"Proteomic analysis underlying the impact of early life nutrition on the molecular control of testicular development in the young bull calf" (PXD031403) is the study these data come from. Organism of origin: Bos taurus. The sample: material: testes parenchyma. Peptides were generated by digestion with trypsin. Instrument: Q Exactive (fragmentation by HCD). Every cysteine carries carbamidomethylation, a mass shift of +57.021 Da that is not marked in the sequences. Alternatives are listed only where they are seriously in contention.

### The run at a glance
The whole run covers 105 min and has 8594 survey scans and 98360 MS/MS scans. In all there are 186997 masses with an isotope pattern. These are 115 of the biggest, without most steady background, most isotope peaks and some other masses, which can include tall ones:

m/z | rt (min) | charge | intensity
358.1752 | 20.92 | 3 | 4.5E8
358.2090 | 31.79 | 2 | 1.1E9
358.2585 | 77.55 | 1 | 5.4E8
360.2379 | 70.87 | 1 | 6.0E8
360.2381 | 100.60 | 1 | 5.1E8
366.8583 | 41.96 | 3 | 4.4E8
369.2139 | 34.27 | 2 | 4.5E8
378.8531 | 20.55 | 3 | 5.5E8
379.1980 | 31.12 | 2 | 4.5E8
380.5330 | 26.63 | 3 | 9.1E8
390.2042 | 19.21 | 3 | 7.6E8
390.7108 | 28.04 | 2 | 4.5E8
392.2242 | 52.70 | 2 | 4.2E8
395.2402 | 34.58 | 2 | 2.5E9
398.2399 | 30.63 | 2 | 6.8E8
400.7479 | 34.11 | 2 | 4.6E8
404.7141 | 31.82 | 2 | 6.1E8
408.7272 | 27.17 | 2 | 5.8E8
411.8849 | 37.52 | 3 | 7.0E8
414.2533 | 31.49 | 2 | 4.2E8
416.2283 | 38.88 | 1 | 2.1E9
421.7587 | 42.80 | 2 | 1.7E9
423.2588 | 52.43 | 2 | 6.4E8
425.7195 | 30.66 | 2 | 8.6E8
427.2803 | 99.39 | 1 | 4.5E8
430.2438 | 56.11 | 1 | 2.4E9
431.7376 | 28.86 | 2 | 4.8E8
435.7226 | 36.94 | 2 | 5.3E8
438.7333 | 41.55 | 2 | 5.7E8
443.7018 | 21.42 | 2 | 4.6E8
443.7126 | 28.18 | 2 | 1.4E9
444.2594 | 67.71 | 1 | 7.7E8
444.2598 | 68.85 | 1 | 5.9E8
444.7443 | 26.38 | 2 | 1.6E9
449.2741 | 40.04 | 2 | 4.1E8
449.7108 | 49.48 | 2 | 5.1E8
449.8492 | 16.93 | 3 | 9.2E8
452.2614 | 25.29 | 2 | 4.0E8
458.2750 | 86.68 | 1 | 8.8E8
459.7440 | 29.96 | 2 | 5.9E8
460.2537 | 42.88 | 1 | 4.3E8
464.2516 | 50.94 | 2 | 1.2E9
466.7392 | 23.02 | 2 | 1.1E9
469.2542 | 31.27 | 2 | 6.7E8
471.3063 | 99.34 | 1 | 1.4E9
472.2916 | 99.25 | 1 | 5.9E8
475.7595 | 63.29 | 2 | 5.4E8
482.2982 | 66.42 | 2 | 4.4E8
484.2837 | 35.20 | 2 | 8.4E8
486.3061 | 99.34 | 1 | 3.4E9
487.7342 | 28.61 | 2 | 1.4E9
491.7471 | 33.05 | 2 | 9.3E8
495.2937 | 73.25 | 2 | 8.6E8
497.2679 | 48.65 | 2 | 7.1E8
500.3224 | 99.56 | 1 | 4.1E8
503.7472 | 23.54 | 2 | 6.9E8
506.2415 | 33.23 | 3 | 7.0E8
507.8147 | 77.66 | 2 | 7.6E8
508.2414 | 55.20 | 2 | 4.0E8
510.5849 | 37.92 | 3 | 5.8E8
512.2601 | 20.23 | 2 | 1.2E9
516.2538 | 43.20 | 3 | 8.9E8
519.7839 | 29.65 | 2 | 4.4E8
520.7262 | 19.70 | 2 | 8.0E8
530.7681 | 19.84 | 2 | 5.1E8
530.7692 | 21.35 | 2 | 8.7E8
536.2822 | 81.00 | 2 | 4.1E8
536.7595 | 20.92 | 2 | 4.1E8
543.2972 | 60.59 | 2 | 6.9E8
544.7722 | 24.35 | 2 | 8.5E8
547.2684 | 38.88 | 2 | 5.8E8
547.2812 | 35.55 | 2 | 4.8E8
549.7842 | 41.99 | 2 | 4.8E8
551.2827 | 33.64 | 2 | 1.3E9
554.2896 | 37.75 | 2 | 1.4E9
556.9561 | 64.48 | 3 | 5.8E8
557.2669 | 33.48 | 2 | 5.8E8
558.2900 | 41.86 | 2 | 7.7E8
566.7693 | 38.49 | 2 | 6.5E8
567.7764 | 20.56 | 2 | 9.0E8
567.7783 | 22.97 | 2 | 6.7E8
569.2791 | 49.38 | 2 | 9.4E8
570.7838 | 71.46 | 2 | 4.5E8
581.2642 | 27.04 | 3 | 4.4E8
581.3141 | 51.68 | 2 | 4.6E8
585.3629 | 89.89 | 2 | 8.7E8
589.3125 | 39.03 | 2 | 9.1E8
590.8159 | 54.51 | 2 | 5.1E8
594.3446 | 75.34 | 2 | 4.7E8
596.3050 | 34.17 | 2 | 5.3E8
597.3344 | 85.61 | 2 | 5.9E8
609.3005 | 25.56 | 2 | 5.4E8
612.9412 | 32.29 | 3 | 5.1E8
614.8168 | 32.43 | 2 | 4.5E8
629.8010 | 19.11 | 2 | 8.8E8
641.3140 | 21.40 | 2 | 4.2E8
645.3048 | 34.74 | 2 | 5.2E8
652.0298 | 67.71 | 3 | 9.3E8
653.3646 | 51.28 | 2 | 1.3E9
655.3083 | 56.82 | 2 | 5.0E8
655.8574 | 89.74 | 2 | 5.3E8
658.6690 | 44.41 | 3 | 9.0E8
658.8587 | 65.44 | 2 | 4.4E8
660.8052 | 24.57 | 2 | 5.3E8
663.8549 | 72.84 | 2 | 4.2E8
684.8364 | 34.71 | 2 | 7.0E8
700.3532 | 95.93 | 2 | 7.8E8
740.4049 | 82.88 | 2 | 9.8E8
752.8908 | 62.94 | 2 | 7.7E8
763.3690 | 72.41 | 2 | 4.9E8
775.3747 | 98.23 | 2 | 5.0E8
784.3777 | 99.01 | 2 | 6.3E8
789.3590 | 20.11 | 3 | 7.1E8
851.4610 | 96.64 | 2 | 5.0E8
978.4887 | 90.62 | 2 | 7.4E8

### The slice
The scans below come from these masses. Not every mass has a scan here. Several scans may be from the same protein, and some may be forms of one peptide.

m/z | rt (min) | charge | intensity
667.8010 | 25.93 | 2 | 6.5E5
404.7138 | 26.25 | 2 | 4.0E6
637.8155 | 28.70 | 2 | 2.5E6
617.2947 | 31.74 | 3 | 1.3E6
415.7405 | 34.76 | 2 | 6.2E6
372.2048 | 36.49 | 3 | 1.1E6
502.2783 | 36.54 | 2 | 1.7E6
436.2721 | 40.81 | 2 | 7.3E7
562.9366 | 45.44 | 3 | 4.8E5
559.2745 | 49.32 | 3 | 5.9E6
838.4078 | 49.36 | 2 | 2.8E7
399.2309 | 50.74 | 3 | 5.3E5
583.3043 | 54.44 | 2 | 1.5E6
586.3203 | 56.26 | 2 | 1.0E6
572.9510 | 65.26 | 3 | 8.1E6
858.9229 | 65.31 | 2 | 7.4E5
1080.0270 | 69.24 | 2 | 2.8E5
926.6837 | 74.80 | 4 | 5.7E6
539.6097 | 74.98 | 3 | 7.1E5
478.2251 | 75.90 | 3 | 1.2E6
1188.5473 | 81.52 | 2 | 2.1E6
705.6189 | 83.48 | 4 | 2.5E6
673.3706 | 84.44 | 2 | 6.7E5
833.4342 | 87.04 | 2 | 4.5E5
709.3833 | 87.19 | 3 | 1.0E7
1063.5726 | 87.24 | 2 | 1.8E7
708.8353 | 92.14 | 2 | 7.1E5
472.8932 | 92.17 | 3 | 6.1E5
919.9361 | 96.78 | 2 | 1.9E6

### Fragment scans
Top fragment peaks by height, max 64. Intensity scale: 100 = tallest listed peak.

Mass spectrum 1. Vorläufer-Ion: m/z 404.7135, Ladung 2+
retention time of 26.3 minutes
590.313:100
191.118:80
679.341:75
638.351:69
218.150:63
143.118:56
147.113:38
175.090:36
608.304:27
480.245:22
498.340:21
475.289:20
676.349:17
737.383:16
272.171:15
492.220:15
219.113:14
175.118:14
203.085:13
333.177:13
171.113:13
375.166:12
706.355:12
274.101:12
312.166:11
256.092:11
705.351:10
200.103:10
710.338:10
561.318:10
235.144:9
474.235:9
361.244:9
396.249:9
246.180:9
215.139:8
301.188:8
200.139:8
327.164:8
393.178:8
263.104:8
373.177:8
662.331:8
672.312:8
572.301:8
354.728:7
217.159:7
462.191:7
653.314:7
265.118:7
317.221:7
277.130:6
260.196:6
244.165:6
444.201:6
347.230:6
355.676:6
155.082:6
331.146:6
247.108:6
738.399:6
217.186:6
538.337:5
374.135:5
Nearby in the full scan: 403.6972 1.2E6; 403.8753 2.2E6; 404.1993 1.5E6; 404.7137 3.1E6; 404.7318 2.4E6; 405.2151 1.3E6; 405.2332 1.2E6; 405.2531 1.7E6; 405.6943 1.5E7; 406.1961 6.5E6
Assignment: AFDSAVAK
Confidence in the match: near certain
Peak annotations: 590.313 y_6+, 191.118 a_2+, 218.150 y_2+, 147.113 y_1+, 475.289 y_5+, 737.383 y_7+, 219.113 b_2+, 274.101 DSA internal, 256.092 DSA-H2O internal, 200.139 y_2-H2O+, 572.301 y_6-H2O+, 317.221 y_3+

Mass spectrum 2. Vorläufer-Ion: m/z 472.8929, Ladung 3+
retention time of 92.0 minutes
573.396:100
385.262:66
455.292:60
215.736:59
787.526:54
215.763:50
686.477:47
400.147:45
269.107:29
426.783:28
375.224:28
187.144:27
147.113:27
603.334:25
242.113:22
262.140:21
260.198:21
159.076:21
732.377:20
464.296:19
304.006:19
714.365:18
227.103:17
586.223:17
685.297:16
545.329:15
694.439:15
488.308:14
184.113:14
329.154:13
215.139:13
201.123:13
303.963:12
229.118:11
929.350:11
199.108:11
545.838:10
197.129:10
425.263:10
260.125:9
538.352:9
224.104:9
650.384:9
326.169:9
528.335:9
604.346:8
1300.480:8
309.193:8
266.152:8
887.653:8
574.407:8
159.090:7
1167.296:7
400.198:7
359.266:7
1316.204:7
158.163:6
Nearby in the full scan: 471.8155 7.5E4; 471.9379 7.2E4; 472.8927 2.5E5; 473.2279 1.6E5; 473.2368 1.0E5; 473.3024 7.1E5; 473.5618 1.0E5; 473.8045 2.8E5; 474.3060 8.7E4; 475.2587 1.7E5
Assignment: MHMWVEDILDK
Confidence in the match: near certain
Peak annotations: 400.147 b_3+, 269.107 b_2+, 375.224 y_3+, 147.113 y_1+, 603.334 y_5+, 262.140 y_2+, 732.377 y_6+, 714.365 y_6-H2O+, 586.223 b_4+, 685.297 b_5+, 488.308 y_4+, 159.090 imm. W
Probably co-isolated: GTTITLVLK (2+, m/z 473.30): 159.076 b_2+, 260.125 b_3+, 260.198 y_2+, 359.266 y_3+, 573.396 y_5+, 686.477 y_6+, 787.526 y_7+

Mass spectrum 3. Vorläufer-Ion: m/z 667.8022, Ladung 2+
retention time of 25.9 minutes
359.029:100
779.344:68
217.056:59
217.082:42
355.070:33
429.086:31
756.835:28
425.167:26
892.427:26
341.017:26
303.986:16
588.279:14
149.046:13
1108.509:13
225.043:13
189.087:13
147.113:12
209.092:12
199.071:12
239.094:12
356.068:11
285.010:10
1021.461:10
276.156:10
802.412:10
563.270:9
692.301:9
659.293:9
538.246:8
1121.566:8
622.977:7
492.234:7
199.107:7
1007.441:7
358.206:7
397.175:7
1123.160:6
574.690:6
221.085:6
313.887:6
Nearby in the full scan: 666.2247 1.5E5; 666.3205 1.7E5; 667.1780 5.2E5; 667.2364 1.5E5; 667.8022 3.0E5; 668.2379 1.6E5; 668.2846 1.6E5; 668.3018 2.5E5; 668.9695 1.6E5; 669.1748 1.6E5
Assignment: EPSEISEASEEK
Confidence in the match: near certain
Peak annotations: 779.344 y_7+, 425.167 b_4-H2O+, 892.427 y_8+, 1108.509 y_10+, 147.113 y_1+, 209.092 b_2-H2O+, 1021.461 y_9+, 276.156 y_2+, 563.270 y_5+, 692.301 y_6+, 659.293 parent-NH3++, 538.246 b_5-H2O+, 492.234 y_4+, 199.107 a_2+

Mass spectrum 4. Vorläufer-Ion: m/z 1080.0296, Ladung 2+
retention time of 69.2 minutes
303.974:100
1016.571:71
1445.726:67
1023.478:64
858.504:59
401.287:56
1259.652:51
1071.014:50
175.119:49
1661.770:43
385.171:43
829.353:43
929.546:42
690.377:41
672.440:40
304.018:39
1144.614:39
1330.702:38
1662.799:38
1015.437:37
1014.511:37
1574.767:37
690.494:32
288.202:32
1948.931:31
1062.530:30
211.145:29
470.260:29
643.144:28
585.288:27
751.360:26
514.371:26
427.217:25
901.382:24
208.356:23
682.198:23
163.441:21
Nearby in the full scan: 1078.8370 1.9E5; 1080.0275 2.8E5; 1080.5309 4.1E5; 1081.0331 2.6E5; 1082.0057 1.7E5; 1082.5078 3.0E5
Assignment: LPTDASEDADQSAGESAILLR
Confidence in the match: near certain
Peak annotations: 1016.571 y_10+, 1445.726 y_14+, 1023.478 y_20++, 858.504 y_8+, 401.287 y_3+, 1259.652 y_12+, 1071.014 parent-H2O++, 175.119 y_1+, 1661.770 y_16+, 385.171 PTDA internal, 829.353 b_8+, 929.546 y_9+, 672.440 y_6+, 1144.614 y_11+, 1330.702 y_13+, 1015.437 b_10+, 1574.767 y_15+, 288.202 y_2+, 1948.931 y_19+, 211.145 b_2+, 585.288 b_6+, 514.371 y_4+, 427.217 b_4+

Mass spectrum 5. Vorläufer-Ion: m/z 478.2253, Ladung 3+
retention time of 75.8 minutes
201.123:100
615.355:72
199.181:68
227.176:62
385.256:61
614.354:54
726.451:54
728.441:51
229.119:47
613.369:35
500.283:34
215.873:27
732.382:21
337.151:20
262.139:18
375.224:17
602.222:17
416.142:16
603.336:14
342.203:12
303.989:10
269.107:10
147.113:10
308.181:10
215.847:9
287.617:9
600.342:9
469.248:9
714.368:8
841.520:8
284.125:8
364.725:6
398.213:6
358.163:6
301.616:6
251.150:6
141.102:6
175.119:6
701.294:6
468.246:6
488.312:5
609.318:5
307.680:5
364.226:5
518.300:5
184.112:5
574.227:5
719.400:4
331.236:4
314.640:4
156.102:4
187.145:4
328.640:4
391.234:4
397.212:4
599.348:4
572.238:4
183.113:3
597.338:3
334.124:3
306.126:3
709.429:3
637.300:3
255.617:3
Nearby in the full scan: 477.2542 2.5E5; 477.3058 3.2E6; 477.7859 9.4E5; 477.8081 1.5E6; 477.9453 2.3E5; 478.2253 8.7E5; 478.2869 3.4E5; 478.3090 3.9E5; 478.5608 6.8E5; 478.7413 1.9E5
Compared with scan 2, the neutral mass is about 16.00 Da heavier. Shared peaks include that scan's b_2+, y_1+, y_2+, y_3+, y_4+, y_5+ and y_6+. Moved by the same mass: scan 2's b_3+ to 416.142, b_4+ to 602.222, b_5+ to 701.294.
Assignment: MHM(ox)WVEDILDK
Confidence in the match: very likely
Peak annotations: 732.382 y_6+, 262.139 y_2+, 375.224 y_3+, 602.222 b_4+, 416.142 b_3+, 603.336 y_5+, 269.107 b_2+, 147.113 y_1+, 714.368 y_6-H2O+, 301.616 b_4++, 701.294 b_5+, 488.312 y_4+, 574.227 a_4+

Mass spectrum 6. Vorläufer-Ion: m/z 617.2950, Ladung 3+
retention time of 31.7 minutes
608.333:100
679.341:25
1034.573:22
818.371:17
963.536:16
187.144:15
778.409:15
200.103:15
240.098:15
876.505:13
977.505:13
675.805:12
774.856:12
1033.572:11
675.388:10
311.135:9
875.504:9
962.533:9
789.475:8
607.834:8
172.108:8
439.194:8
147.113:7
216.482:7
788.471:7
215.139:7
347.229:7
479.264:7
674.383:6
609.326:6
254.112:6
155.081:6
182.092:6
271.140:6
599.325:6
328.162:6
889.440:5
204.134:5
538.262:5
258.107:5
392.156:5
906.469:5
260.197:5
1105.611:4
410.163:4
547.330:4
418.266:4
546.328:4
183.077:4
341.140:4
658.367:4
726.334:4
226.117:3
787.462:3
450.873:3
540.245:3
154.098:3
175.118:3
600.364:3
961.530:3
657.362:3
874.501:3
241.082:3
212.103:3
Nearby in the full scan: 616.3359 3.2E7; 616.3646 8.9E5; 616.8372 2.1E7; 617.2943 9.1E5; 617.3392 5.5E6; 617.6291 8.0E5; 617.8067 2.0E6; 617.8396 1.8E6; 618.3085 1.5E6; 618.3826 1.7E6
Assignment: TLSPTPSAEGYQDGRDR
Confidence in the match: very likely
Peak annotations: 818.371 y_15++, 187.144 a_2+, 675.805 y_12++, 774.856 y_14++, 215.139 b_2+, 726.334 y_13++, 175.118 y_1+
Probably co-isolated: QAASSLQQASLK (2+, m/z 616.34): 147.113 y_1+, 200.103 b_2+, 260.197 y_2+, 271.140 b_3+, 347.229 y_3+, 418.266 y_4+, 546.328 y_5+, 674.383 y_6+, 787.462 y_7+, 874.501 y_8+, 961.530 y_9+

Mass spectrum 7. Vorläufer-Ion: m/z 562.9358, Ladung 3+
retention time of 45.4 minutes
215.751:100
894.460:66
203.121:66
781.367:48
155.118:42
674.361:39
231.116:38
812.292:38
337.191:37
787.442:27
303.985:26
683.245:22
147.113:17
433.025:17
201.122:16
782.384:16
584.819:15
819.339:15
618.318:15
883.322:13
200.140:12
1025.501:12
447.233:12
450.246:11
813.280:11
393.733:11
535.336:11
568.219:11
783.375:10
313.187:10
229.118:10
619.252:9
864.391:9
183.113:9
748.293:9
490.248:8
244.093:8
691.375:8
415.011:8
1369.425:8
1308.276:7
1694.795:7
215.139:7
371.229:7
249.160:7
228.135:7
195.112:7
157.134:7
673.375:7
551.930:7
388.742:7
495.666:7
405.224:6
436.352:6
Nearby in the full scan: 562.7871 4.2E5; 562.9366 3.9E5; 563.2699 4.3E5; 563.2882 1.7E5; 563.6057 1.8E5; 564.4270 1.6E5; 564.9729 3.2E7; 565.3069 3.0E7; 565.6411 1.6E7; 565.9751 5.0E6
Assignment: QVVHLNLAEDCM(ox)NK
Confidence in the match: near certain
Peak annotations: 674.361 b_6-NH3+, 812.292 y_6+, 337.191 b_6-H2O++, 787.442 b_7-NH3+, 683.245 y_5+, 147.113 y_1+, 883.322 y_7+, 200.140 a_2+, 447.233 b_4-NH3+, 393.733 b_7-H2O++, 568.219 y_4+, 748.293 y_6-CH4SO+, 691.375 b_6+, 228.135 b_2+, 673.375 b_6-H2O+

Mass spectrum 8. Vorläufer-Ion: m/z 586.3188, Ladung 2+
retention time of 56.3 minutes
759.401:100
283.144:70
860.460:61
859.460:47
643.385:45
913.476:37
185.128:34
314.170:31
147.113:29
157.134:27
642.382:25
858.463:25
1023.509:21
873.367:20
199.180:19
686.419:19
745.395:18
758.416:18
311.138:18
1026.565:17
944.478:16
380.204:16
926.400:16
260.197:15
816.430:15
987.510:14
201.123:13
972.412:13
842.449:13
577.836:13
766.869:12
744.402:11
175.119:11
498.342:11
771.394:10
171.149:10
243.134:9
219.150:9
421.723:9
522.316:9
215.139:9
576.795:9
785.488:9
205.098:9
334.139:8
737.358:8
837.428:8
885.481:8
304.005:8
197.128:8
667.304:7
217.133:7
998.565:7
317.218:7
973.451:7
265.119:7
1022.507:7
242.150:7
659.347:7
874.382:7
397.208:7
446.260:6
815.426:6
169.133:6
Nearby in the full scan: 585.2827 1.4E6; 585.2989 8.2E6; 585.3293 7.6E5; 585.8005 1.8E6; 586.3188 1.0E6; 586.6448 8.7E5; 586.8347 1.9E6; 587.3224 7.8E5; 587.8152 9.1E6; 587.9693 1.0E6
Assignment: ALEVPSDITAR
Confidence in the match: very likely
Peak annotations: 759.401 y_7+, 185.128 b_2+, 314.170 b_3+, 157.134 a_2+, 858.463 y_8+, 380.204 y_7++, 987.510 y_9+, 175.119 y_1+

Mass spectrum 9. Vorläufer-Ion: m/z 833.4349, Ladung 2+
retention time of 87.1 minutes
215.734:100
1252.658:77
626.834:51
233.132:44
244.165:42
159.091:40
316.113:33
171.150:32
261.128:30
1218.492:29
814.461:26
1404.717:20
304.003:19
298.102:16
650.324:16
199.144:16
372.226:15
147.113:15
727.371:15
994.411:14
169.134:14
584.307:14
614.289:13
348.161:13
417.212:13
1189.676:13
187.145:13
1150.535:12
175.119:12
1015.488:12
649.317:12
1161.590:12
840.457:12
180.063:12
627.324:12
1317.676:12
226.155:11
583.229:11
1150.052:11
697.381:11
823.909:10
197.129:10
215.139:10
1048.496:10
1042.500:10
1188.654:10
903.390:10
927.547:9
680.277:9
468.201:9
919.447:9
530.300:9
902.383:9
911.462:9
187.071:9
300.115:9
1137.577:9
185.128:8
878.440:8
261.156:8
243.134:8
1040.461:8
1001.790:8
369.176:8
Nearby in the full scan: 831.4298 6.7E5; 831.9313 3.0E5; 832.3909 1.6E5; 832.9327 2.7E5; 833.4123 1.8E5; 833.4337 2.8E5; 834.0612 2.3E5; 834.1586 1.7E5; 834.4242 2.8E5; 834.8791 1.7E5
Assignment: M(ox)LSENFISLQEIPK as its M+1 isotope
Confidence in the match: near certain
Peak annotations: 233.132 a_2+, 244.165 y_2+, 261.128 b_2+, 814.461 y_7+, 1404.717 y_12+, 147.113 y_1+, 348.161 b_3+, 226.155 y_2-H2O+, 197.129 b_2-CH4SO+, 1188.654 y_10+, 927.547 y_8+

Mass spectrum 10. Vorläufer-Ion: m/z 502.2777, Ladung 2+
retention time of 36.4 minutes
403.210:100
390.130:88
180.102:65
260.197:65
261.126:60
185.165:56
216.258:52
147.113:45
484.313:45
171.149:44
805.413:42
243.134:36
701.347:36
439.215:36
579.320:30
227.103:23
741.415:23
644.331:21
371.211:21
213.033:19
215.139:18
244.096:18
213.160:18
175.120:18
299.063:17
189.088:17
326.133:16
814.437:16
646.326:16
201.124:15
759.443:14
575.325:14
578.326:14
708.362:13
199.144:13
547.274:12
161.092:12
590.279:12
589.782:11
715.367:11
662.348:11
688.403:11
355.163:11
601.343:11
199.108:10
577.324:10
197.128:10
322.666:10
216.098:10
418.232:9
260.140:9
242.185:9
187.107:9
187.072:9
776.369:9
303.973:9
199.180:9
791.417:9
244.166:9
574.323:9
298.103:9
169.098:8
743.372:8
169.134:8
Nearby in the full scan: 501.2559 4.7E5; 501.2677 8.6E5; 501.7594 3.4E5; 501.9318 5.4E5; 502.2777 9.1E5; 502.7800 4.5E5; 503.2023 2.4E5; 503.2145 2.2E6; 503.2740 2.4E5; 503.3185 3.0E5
Assignment: VVPEITAM(ox)K
Confidence in the match: near certain
Peak annotations: 403.210 y_7++, 147.113 y_1+, 171.149 a_2+, 805.413 y_7+, 579.320 y_5+, 741.415 y_7-CH4SO+, 371.211 y_7-CH4SO++, 708.362 y_6+, 199.144 b_2+

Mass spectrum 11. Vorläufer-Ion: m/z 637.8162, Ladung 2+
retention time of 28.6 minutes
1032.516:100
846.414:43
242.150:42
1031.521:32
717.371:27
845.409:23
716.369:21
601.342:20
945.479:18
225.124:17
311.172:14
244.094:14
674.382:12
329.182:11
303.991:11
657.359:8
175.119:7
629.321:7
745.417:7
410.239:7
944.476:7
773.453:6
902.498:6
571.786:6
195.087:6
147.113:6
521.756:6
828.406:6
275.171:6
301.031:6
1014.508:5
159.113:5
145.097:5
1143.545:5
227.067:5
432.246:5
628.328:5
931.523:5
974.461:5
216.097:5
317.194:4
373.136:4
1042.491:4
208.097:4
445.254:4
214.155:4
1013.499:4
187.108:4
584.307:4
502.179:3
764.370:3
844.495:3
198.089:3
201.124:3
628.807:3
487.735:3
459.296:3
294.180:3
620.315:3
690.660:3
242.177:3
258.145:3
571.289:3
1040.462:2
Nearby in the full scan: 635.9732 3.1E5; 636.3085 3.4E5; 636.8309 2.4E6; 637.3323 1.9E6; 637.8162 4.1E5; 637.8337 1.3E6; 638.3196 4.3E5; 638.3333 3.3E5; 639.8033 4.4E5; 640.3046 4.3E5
Assignment: DQEEVSQAIQK
Confidence in the match: near certain
Peak annotations: 244.094 b_2+, 674.382 y_6+, 329.182 y_6-NH3++, 657.359 y_6-NH3+, 773.453 y_7+, 902.498 y_8+, 571.786 y_10-NH3++, 147.113 y_1+, 275.171 y_2+, 1014.508 y_9-NH3+, 227.067 b_2-NH3+, 216.097 a_2+, 373.136 b_3+, 502.179 b_4+, 628.807 parent-H2O++, 459.296 y_4+, 294.180 y_5++, 258.145 y_2-NH3+, 571.289 y_10-H2O++
Probably co-isolated: LQSVEDGVQAAR (2+, m/z 636.83): 175.119 y_1+, 242.150 b_2+, 317.194 y_3+, 445.254 y_4+, 601.342 y_6+, 716.369 y_7+, 828.406 b_8+, 845.409 y_8+, 944.476 y_9+

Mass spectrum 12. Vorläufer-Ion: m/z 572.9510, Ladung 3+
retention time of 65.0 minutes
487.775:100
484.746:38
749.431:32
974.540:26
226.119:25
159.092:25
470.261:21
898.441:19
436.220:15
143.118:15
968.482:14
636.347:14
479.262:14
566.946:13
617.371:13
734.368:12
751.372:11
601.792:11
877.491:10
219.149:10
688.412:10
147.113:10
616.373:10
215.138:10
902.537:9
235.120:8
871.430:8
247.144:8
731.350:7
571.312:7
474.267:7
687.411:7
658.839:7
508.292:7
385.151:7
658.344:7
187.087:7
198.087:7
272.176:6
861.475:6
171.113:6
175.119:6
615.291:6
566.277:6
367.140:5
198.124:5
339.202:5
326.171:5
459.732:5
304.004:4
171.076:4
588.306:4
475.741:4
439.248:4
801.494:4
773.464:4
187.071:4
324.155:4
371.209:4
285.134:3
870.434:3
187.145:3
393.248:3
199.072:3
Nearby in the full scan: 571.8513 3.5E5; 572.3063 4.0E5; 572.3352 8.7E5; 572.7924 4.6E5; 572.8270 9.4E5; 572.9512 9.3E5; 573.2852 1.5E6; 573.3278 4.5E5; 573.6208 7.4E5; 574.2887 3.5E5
Assignment: QSWLAYPHYTPPEK
Confidence in the match: near certain
Peak annotations: 484.746 y_8++, 159.092 imm. W, 470.261 y_4+, 436.220 y_7++, 968.482 y_8+, 566.946 parent-H2O+++, 734.368 y_6+, 751.372 y_12++, 601.792 y_10++, 147.113 y_1+, 871.430 y_7+, 731.350 b_6-H2O+, 571.312 y_5+, 385.151 b_3-NH3+, 658.344 y_11++, 198.087 b_2-H2O+, 615.291 b_10-H2O++, 566.277 y_9++, 475.741 y_8-H2O++, 324.155 PPE internal, 371.209 WLA internal, 199.072 b_2-NH3+

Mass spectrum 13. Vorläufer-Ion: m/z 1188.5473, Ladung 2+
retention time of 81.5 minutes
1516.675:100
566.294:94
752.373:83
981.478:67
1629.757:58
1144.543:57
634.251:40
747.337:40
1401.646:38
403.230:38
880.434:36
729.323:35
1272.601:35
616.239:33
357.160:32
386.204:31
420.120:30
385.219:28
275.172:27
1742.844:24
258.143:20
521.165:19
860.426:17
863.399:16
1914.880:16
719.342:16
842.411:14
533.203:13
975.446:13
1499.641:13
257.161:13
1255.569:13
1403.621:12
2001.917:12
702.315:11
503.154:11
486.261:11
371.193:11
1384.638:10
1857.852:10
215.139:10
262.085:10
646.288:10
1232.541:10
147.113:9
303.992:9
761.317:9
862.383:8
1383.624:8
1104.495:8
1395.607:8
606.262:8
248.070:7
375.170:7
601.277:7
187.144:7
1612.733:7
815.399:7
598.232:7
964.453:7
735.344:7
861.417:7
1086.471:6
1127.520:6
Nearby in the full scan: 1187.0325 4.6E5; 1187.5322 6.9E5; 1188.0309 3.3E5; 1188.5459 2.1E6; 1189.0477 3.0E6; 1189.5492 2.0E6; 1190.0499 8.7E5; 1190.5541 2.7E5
Assignment: ITCSGDLLDEQYTQWYQQK
Confidence in the match: near certain
Peak annotations: 1516.675 y_11+, 566.294 y_4+, 752.373 y_5+, 981.478 y_7+, 1629.757 y_12+, 1144.543 y_8+, 634.251 b_6+, 747.337 b_7+, 1401.646 y_10+, 403.230 y_3+, 880.434 y_6+, 729.323 b_7-H2O+, 1272.601 y_9+, 616.239 b_6-H2O+, 357.160 b_3-H2O+, 386.204 y_3-NH3+, 420.120 CSGD internal, 385.219 y_3-H2O+, 275.172 y_2+, 1742.844 y_13+, 258.143 y_2-NH3+, 860.426 b_8+, 863.399 y_6-NH3+, 1914.880 y_15+, 719.342 a_7+, 842.411 b_8-H2O+, 975.446 b_9+, 1499.641 y_11-NH3+, 257.161 y_2-H2O+, 1255.569 y_9-NH3+, 2001.917 y_16+, 1384.638 y_10-H2O+ M+1, 1857.852 y_14+, 215.139 b_2+, 262.085 TC internal, 1232.541 b_11+, 147.113 y_1+, 1383.624 y_10-H2O+, 1104.495 b_10+, 1395.607 b_12+, 248.070 CS internal, 375.170 b_3+, 187.144 a_2+, 1612.733 y_12-NH3+, 964.453 y_7-NH3+, 735.344 y_5-NH3+, 1086.471 b_10-H2O+, 1127.520 y_8-NH3+

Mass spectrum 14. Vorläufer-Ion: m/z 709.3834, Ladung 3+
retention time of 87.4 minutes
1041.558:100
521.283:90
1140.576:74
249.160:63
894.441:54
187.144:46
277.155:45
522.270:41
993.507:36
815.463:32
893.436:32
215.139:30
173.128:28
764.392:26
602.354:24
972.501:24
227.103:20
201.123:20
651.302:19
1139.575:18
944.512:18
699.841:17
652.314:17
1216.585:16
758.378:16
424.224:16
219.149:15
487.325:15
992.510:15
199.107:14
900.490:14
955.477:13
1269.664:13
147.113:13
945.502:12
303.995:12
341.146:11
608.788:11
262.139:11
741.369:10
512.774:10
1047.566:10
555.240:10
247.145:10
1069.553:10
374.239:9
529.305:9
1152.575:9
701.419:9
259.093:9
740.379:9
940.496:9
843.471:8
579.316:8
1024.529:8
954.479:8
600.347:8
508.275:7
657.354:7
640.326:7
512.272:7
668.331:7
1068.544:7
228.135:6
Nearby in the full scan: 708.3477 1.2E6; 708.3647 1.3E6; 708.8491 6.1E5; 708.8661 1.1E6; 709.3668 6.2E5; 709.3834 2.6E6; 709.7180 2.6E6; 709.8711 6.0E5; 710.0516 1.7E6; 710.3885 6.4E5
Assignment: TILSNQTVDIPENVDINLK
Confidence in the match: near certain
Peak annotations: 1041.558 y_9+, 521.283 y_9++, 187.144 a_2+, 815.463 y_7+, 215.139 b_2+, 602.354 y_5+, 972.501 b_9+, 944.512 y_8+, 487.325 y_4+, 955.477 b_9-NH3+, 1269.664 y_11+, 147.113 y_1+, 341.146 PEN internal, 741.369 b_7-NH3+, 512.774 y_9-NH3++, 555.240 PENVD internal, 374.239 y_3+, 529.305 b_5+, 701.419 y_6+, 1024.529 y_9-NH3+, 954.479 b_9-H2O+, 657.354 b_6+, 640.326 b_6-NH3+, 512.272 b_5-NH3+, 1068.544 b_10-NH3+
Probably co-isolated: YIFVELEPYSR (2+, m/z 708.36): 277.155 b_2+, 424.224 b_3+, 522.270 y_4+, 764.392 y_6+, 893.436 y_7+, 992.510 y_8+, 1139.575 y_9+

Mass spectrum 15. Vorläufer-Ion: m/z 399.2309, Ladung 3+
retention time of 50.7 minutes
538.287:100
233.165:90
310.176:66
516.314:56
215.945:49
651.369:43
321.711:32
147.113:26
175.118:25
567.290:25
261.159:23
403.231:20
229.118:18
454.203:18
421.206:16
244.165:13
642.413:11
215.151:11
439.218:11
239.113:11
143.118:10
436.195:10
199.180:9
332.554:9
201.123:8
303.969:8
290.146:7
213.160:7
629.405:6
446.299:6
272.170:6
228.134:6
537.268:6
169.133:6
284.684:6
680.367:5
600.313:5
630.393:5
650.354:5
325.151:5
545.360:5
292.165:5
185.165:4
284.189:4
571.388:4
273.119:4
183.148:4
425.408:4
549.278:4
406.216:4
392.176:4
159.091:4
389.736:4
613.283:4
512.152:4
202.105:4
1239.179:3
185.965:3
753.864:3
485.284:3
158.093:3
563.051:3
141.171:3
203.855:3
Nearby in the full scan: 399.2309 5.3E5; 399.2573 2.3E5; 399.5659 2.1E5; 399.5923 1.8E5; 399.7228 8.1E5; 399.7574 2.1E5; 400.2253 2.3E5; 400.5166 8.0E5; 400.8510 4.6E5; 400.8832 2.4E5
Assignment: THSQLIIIDR
Confidence in the match: near certain
Peak annotations: 516.314 y_4+, 175.118 y_1+, 567.290 b_5+, 403.231 y_3+, 454.203 b_4+, 239.113 b_2+, 436.195 b_4-H2O+, 290.146 y_2+, 629.405 y_5+, 680.367 b_6+, 273.119 y_2-NH3+, 549.278 b_5-H2O+, 158.093 y_1-NH3+

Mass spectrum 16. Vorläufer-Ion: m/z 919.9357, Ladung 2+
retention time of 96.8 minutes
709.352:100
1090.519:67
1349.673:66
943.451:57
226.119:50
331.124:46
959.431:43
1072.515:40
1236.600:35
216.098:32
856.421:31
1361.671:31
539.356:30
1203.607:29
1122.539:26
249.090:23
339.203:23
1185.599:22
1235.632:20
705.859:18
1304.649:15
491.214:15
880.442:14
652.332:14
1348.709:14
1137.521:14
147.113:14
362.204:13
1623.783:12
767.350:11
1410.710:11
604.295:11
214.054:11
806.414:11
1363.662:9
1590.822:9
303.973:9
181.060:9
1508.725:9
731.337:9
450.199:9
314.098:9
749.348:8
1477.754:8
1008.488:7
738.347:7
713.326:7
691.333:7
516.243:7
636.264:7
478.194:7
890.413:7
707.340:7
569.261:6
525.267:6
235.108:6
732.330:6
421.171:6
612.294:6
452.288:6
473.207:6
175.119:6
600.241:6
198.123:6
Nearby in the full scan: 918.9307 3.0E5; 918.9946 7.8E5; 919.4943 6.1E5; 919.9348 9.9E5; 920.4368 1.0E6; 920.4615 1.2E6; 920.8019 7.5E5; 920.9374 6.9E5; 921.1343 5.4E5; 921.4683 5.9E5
Assignment: SQDFGTLFSFPSYSQK
Confidence in the match: near certain
Peak annotations: 709.352 y_6+, 1090.519 y_9+, 943.451 y_8+, 331.124 b_3+, 1072.515 y_9-H2O+, 216.098 b_2+, 856.421 y_7+, 1361.671 y_12+, 1203.607 y_10+, 1185.599 y_10-H2O+, 1304.649 y_11+, 147.113 y_1+, 362.204 y_3+, 1623.783 y_14+, 1508.725 y_13+, 731.337 b_7-H2O+, 450.199 a_4+, 314.098 b_3-NH3+, 749.348 b_7+, 691.333 y_6-H2O+, 636.264 b_6+, 478.194 b_4+, 525.267 y_4+, 235.108 FS internal, 732.330 b_7-NH3+, 421.171 DFGT internal, 612.294 y_5+

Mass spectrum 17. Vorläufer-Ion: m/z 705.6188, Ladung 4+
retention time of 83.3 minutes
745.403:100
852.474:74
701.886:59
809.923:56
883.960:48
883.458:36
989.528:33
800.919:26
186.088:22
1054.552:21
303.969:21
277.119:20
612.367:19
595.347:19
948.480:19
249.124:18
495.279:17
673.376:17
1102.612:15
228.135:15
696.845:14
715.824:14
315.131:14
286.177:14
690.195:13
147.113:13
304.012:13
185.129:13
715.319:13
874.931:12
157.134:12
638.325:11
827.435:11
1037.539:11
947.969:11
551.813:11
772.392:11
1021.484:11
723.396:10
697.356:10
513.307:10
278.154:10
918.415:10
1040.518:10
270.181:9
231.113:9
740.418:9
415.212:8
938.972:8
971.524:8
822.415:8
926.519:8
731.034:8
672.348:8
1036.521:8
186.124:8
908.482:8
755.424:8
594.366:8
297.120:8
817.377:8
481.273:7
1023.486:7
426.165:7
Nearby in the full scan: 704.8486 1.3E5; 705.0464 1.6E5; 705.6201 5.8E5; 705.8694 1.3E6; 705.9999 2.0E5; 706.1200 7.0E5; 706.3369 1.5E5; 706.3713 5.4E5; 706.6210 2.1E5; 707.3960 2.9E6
Assignment: LATLNVQGQEFESGGSVIHPLNLHMK
Confidence in the match: near certain
Peak annotations: 745.403 y_14++, 852.474 y_7+, 701.886 y_13++, 809.923 y_15++, 883.960 y_16++ M+1, 883.458 y_16++, 989.528 y_8+, 800.919 y_15-H2O++, 186.088 QG internal, 1054.552 b_10+, 277.119 EF internal, 612.367 b_6+, 595.347 b_6-NH3+, 249.124 EF-CO internal, 673.376 y_12++, 1102.612 y_9+, 228.135 LN internal, 315.131 GQE internal, 286.177 b_3+, 147.113 y_1+, 185.129 b_2+, 157.134 a_2+, 1037.539 b_10-NH3+, 947.969 y_17++, 551.813 y_9++, 723.396 b_7-NH3+, 513.307 b_5+, 278.154 y_2+, 1040.518 y_19++, 415.212 y_3+, 938.972 y_17-H2O++, 908.482 b_9-NH3+, 755.424 y_6+, 594.366 b_6-H2O+, 297.120 GQE-H2O internal

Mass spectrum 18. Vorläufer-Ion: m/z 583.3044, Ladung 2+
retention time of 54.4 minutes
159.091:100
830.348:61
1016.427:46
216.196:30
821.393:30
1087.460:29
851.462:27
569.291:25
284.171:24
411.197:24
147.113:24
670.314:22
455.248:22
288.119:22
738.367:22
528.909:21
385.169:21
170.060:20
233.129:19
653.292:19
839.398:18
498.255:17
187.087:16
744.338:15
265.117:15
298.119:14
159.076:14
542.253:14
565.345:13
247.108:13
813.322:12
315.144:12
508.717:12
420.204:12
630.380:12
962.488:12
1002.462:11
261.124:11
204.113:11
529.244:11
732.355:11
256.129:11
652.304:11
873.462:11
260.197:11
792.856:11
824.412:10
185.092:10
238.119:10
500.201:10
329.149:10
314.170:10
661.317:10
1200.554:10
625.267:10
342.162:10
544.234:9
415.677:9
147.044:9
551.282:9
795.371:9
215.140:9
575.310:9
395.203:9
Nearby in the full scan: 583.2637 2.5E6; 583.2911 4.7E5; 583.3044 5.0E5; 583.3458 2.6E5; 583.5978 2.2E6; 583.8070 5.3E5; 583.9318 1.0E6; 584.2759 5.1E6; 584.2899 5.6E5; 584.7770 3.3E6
Assignment: WQLYAAQSAK
Confidence in the match: very likely
Peak annotations: 159.091 imm. W, 851.462 y_8+, 411.197 b_3-NH3+, 147.113 y_1+, 738.367 y_7+, 298.119 b_2-NH3+, 315.144 b_2+, 962.488 y_9-NH3+, 1002.462 b_9-NH3+, 575.310 y_6+
Probably co-isolated: YPSAELAWCQEEHK (3+, m/z 583.26): 261.124 b_2+, 284.171 y_2+, 542.253 y_4+, 661.317 b_6+, 670.314 y_5+, 732.355 b_7+, 830.348 y_6+, 1016.427 y_7+, 1087.460 y_8+

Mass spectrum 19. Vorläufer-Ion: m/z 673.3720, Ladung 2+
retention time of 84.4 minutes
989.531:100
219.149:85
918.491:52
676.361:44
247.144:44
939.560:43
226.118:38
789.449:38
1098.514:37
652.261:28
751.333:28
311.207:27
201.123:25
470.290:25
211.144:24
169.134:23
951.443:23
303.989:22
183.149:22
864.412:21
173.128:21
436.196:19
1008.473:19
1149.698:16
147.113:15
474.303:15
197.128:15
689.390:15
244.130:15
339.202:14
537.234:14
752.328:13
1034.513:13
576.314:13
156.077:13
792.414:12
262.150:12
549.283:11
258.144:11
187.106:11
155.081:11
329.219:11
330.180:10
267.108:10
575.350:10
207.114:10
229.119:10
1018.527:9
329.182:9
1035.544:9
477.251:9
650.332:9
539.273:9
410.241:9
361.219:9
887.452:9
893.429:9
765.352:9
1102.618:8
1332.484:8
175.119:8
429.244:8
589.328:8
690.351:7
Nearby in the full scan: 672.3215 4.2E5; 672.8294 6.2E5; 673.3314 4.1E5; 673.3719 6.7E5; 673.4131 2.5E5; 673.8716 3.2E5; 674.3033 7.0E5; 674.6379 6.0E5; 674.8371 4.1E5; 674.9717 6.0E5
Assignment: VGSIAELSDLVSR
Confidence in the match: near certain
Peak annotations: 989.531 y_9+, 918.491 y_8+, 676.361 y_6+, 226.118 b_3-H2O+, 789.449 y_7+, 474.303 y_4+, 244.130 b_3+, 339.202 b_4-H2O+, 262.150 y_2+, 258.144 GSI internal, 329.182 GSIA internal, 539.273 b_6-H2O+, 410.241 b_5-H2O+, 361.219 y_3+, 1102.618 y_10+, 175.119 y_1+, 589.328 y_5+

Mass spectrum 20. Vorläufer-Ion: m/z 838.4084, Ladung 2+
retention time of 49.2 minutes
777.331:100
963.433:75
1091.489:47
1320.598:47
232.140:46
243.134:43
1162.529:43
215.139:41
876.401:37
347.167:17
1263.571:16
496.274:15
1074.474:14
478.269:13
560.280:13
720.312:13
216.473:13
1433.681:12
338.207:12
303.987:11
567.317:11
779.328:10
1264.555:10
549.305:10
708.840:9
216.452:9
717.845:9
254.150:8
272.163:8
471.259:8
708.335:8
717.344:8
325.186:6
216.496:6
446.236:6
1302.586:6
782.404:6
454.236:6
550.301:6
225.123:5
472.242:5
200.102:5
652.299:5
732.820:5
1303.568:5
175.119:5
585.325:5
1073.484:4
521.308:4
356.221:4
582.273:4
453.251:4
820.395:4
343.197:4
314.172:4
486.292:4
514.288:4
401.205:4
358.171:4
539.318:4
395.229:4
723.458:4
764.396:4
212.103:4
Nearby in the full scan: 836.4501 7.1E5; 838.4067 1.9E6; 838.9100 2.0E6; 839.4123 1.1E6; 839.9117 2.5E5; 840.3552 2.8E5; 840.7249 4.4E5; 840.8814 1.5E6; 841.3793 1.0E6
Assignment: EILGTAQSVGCNVDGR
Confidence in the match: near certain
Peak annotations: 777.331 y_7+, 963.433 y_9+, 1091.489 y_10+, 1320.598 y_13+, 232.140 y_2+, 243.134 b_2+, 1162.529 y_11+, 215.139 a_2+, 876.401 y_8+, 347.167 y_3+, 1263.571 y_12+, 496.274 b_5-H2O+, 1074.474 y_10-NH3+, 560.280 y_5+, 720.312 y_6+, 1433.681 y_14+, 338.207 b_3-H2O+, 567.317 b_6-H2O+, 708.840 y_14-H2O++ M+1, 717.845 y_14++ M+1, 254.150 LGT-H2O internal, 272.163 LGT internal, 708.335 y_14-H2O++, 717.344 y_14++, 446.236 y_4+, 1302.586 y_13-H2O+, 782.404 b_8-H2O+, 225.123 b_2-H2O+, 200.102 AQ internal, 1303.568 y_13-NH3+, 175.119 y_1+, 585.325 b_6+, 1073.484 y_10-H2O+, 356.221 b_3+, 343.197 LGTA internal, 486.292 a_5+, 514.288 b_5+, 358.171 GTAQ internal, 395.229 b_4-H2O+

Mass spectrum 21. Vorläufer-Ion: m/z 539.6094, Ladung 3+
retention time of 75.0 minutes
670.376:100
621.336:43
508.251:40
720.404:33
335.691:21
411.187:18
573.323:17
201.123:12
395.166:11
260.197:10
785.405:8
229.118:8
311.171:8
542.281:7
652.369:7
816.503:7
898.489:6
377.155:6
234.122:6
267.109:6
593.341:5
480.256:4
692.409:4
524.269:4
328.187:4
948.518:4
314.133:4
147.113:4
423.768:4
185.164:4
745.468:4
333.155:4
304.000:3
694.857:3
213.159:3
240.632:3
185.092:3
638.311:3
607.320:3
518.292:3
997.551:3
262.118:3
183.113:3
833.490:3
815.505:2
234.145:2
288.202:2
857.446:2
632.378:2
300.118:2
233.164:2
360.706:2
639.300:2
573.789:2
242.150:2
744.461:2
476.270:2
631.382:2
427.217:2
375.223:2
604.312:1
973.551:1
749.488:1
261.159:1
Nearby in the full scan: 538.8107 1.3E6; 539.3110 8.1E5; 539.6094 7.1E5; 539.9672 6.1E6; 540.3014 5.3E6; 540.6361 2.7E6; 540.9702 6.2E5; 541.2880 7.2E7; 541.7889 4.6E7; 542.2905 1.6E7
Assignment: DILEDAIDNRLDSK
Confidence in the match: very likely
Peak annotations: 201.123 a_2+, 229.118 b_2+, 147.113 y_1+, 694.857 y_12++, 638.311 y_11++, 234.145 y_2+, 639.300 b_6-H2O+, 573.789 y_10++
Probably co-isolated: HEQILVLDPPTDLK (3+, m/z 539.97): 260.197 y_2+, 267.109 b_2+, 375.223 y_3+, 395.166 b_3+, 476.270 y_4+, 508.251 b_4+, 573.323 y_5+, 621.336 b_5+, 670.376 y_6+, 720.404 b_6+, 785.405 y_7+, 833.490 b_7+, 898.489 y_8+, 948.518 b_8+, 997.551 y_9+

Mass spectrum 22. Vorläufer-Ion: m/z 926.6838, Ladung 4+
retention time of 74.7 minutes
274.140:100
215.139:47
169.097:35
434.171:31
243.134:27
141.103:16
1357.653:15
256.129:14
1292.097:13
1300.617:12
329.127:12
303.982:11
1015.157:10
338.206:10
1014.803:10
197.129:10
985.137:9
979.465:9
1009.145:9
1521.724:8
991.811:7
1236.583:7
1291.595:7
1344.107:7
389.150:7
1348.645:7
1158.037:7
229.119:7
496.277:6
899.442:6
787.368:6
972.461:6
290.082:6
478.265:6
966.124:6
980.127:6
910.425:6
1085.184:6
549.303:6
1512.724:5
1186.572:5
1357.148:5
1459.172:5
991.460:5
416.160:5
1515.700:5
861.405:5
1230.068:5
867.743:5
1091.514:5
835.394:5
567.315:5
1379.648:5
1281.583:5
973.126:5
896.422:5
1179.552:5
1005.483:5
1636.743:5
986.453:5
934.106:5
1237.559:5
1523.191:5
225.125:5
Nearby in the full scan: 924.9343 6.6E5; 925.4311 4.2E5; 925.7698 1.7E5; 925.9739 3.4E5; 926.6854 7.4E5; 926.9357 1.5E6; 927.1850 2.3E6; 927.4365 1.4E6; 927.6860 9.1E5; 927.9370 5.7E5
Assignment: EILGTAQSVGCNVDGRHPHDIIDDINSGAVECPAS
Confidence in the match: toss-up
Peak annotations: 274.140 y_3+, 215.139 a_2+, 169.097 PA internal, 434.171 y_4+, 243.134 b_2+, 141.103 PA-CO internal, 1357.653 b_25++ M+1, 256.129 y_3-H2O+, 1292.097 b_24-NH3++, 1300.617 b_24++, 329.127 CPA internal, 338.206 b_3-H2O+, 1014.803 b_29+++, 1521.724 b_29++, 1291.595 b_24-H2O++, 389.150 VEC internal, 1348.645 b_25-NH3++, 229.119 DI internal, 496.277 b_5-H2O+, 290.082 EC internal, 1512.724 b_29-H2O++, 1357.148 b_25++, 416.160 y_4-H2O+, 567.315 b_6-H2O+, 1237.559 y_23++, 225.125 b_2-H2O+

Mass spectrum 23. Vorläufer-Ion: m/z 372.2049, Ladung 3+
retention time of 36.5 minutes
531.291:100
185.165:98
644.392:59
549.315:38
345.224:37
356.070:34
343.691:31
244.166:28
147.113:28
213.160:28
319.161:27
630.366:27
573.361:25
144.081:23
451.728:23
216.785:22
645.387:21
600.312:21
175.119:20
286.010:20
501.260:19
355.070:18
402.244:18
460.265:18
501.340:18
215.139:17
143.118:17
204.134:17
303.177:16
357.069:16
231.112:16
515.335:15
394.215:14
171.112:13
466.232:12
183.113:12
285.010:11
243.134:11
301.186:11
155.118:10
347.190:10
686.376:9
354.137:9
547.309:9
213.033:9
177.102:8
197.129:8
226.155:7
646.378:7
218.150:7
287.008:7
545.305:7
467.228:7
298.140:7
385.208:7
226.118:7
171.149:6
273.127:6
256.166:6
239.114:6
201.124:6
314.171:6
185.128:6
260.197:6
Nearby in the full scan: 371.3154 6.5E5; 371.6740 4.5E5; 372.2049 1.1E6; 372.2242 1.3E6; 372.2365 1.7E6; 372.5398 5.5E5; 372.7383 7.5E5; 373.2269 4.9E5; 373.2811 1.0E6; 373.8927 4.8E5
Assignment: LVDTHFVQR
Confidence in the match: near certain
Peak annotations: 185.165 a_2+, 549.315 y_4+, 343.691 y_5++, 213.160 b_2+, 451.728 y_7++, 175.119 y_1+, 501.260 y_8++, 402.244 y_3+, 303.177 y_2+, 394.215 y_6++, 686.376 y_5+, 385.208 y_6-H2O++

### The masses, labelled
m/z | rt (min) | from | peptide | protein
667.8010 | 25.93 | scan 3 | EPSEISEASEEK | SETD1A
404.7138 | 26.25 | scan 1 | AFDSAVAK | IMMT
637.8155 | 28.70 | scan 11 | DQEEVSQAIQK | CCDC91
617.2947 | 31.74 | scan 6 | TLSPTPSAEGYQDGRDR | ABLIM1
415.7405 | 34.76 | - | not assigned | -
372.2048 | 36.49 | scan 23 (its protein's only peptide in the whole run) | LVDTHFVQR | POLR3C (rests on one peptide)
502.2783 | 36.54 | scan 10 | VVPEITAM(ox)K | TOP2B
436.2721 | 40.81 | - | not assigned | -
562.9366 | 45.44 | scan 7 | QVVHLNLAEDCM(ox)NK | STXBP3
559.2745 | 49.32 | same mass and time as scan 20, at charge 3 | EILGTAQSVGCNVDGR | RPL12
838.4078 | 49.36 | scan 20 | EILGTAQSVGCNVDGR | RPL12
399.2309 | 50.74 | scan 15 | THSQLIIIDR | STXBP3
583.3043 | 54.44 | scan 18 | WQLYAAQSAK | CLPTM1
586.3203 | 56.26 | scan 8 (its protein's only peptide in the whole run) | ALEVPSDITAR | GRB14 (rests on one peptide)
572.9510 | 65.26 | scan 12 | QSWLAYPHYTPPEK | PCYOX1
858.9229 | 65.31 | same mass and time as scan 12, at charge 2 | QSWLAYPHYTPPEK | PCYOX1
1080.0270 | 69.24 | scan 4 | LPTDASEDADQSAGESAILLR | CCDC22
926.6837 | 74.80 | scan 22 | EILGTAQSVGCNVDGRHPHDIIDDINSGAVECPAS (uncertain) | RPL12, if the peptide is right
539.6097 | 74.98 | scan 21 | DILEDAIDNRLDSK | STXBP3
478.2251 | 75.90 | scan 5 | MHM(ox)WVEDILDK | PCYOX1
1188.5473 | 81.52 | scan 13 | ITCSGDLLDEQYTQWYQQK | Ig-like domain-containing protein (A0AAA9SGJ8)
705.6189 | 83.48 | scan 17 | LATLNVQGQEFESGGSVIHPLNLHMK | PCYOX1
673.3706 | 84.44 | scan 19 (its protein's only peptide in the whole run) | VGSIAELSDLVSR | ABTB3 (rests on one peptide)
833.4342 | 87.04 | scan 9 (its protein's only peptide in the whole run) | M(ox)LSENFISLQEIPK as its M+1 isotope | POLR3C (rests on one peptide)
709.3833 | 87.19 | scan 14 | TILSNQTVDIPENVDINLK | RPL9
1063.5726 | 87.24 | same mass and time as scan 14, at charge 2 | TILSNQTVDIPENVDINLK | RPL9
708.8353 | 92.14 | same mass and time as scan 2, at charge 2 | MHMWVEDILDK | PCYOX1
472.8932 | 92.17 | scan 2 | MHMWVEDILDK | PCYOX1
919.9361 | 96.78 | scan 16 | SQDFGTLFSFPSYSQK | TOP2B

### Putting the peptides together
- Scans 2, 5, 12 and 17: 3 peptides of Prenylcysteine oxidase 1 (PCYOX1, F1N2K1). These scans cover residues 78-103, 155-165 and 434-447 of its 508 residues.
- Scans 7, 15 and 21: 3 peptides of Syntaxin-binding protein 3 (STXBP3, A3KMZ0). These scans cover residues 231-240, 344-357 and 480-493 of its 592 residues.
- Scans 9 and 23: 2 peptides of DNA-directed RNA polymerase III subunit RPC3 (POLR3C, Q2TBL4). These scans cover residues 151-159 and 398-411 of its 533 residues.
- Scans 10 and 16: 2 peptides of DNA topoisomerase 2 (TOP2B, A0AAA9T1Q6). These scans cover residues 1236-1244 and 1433-1448 of its 1614 residues.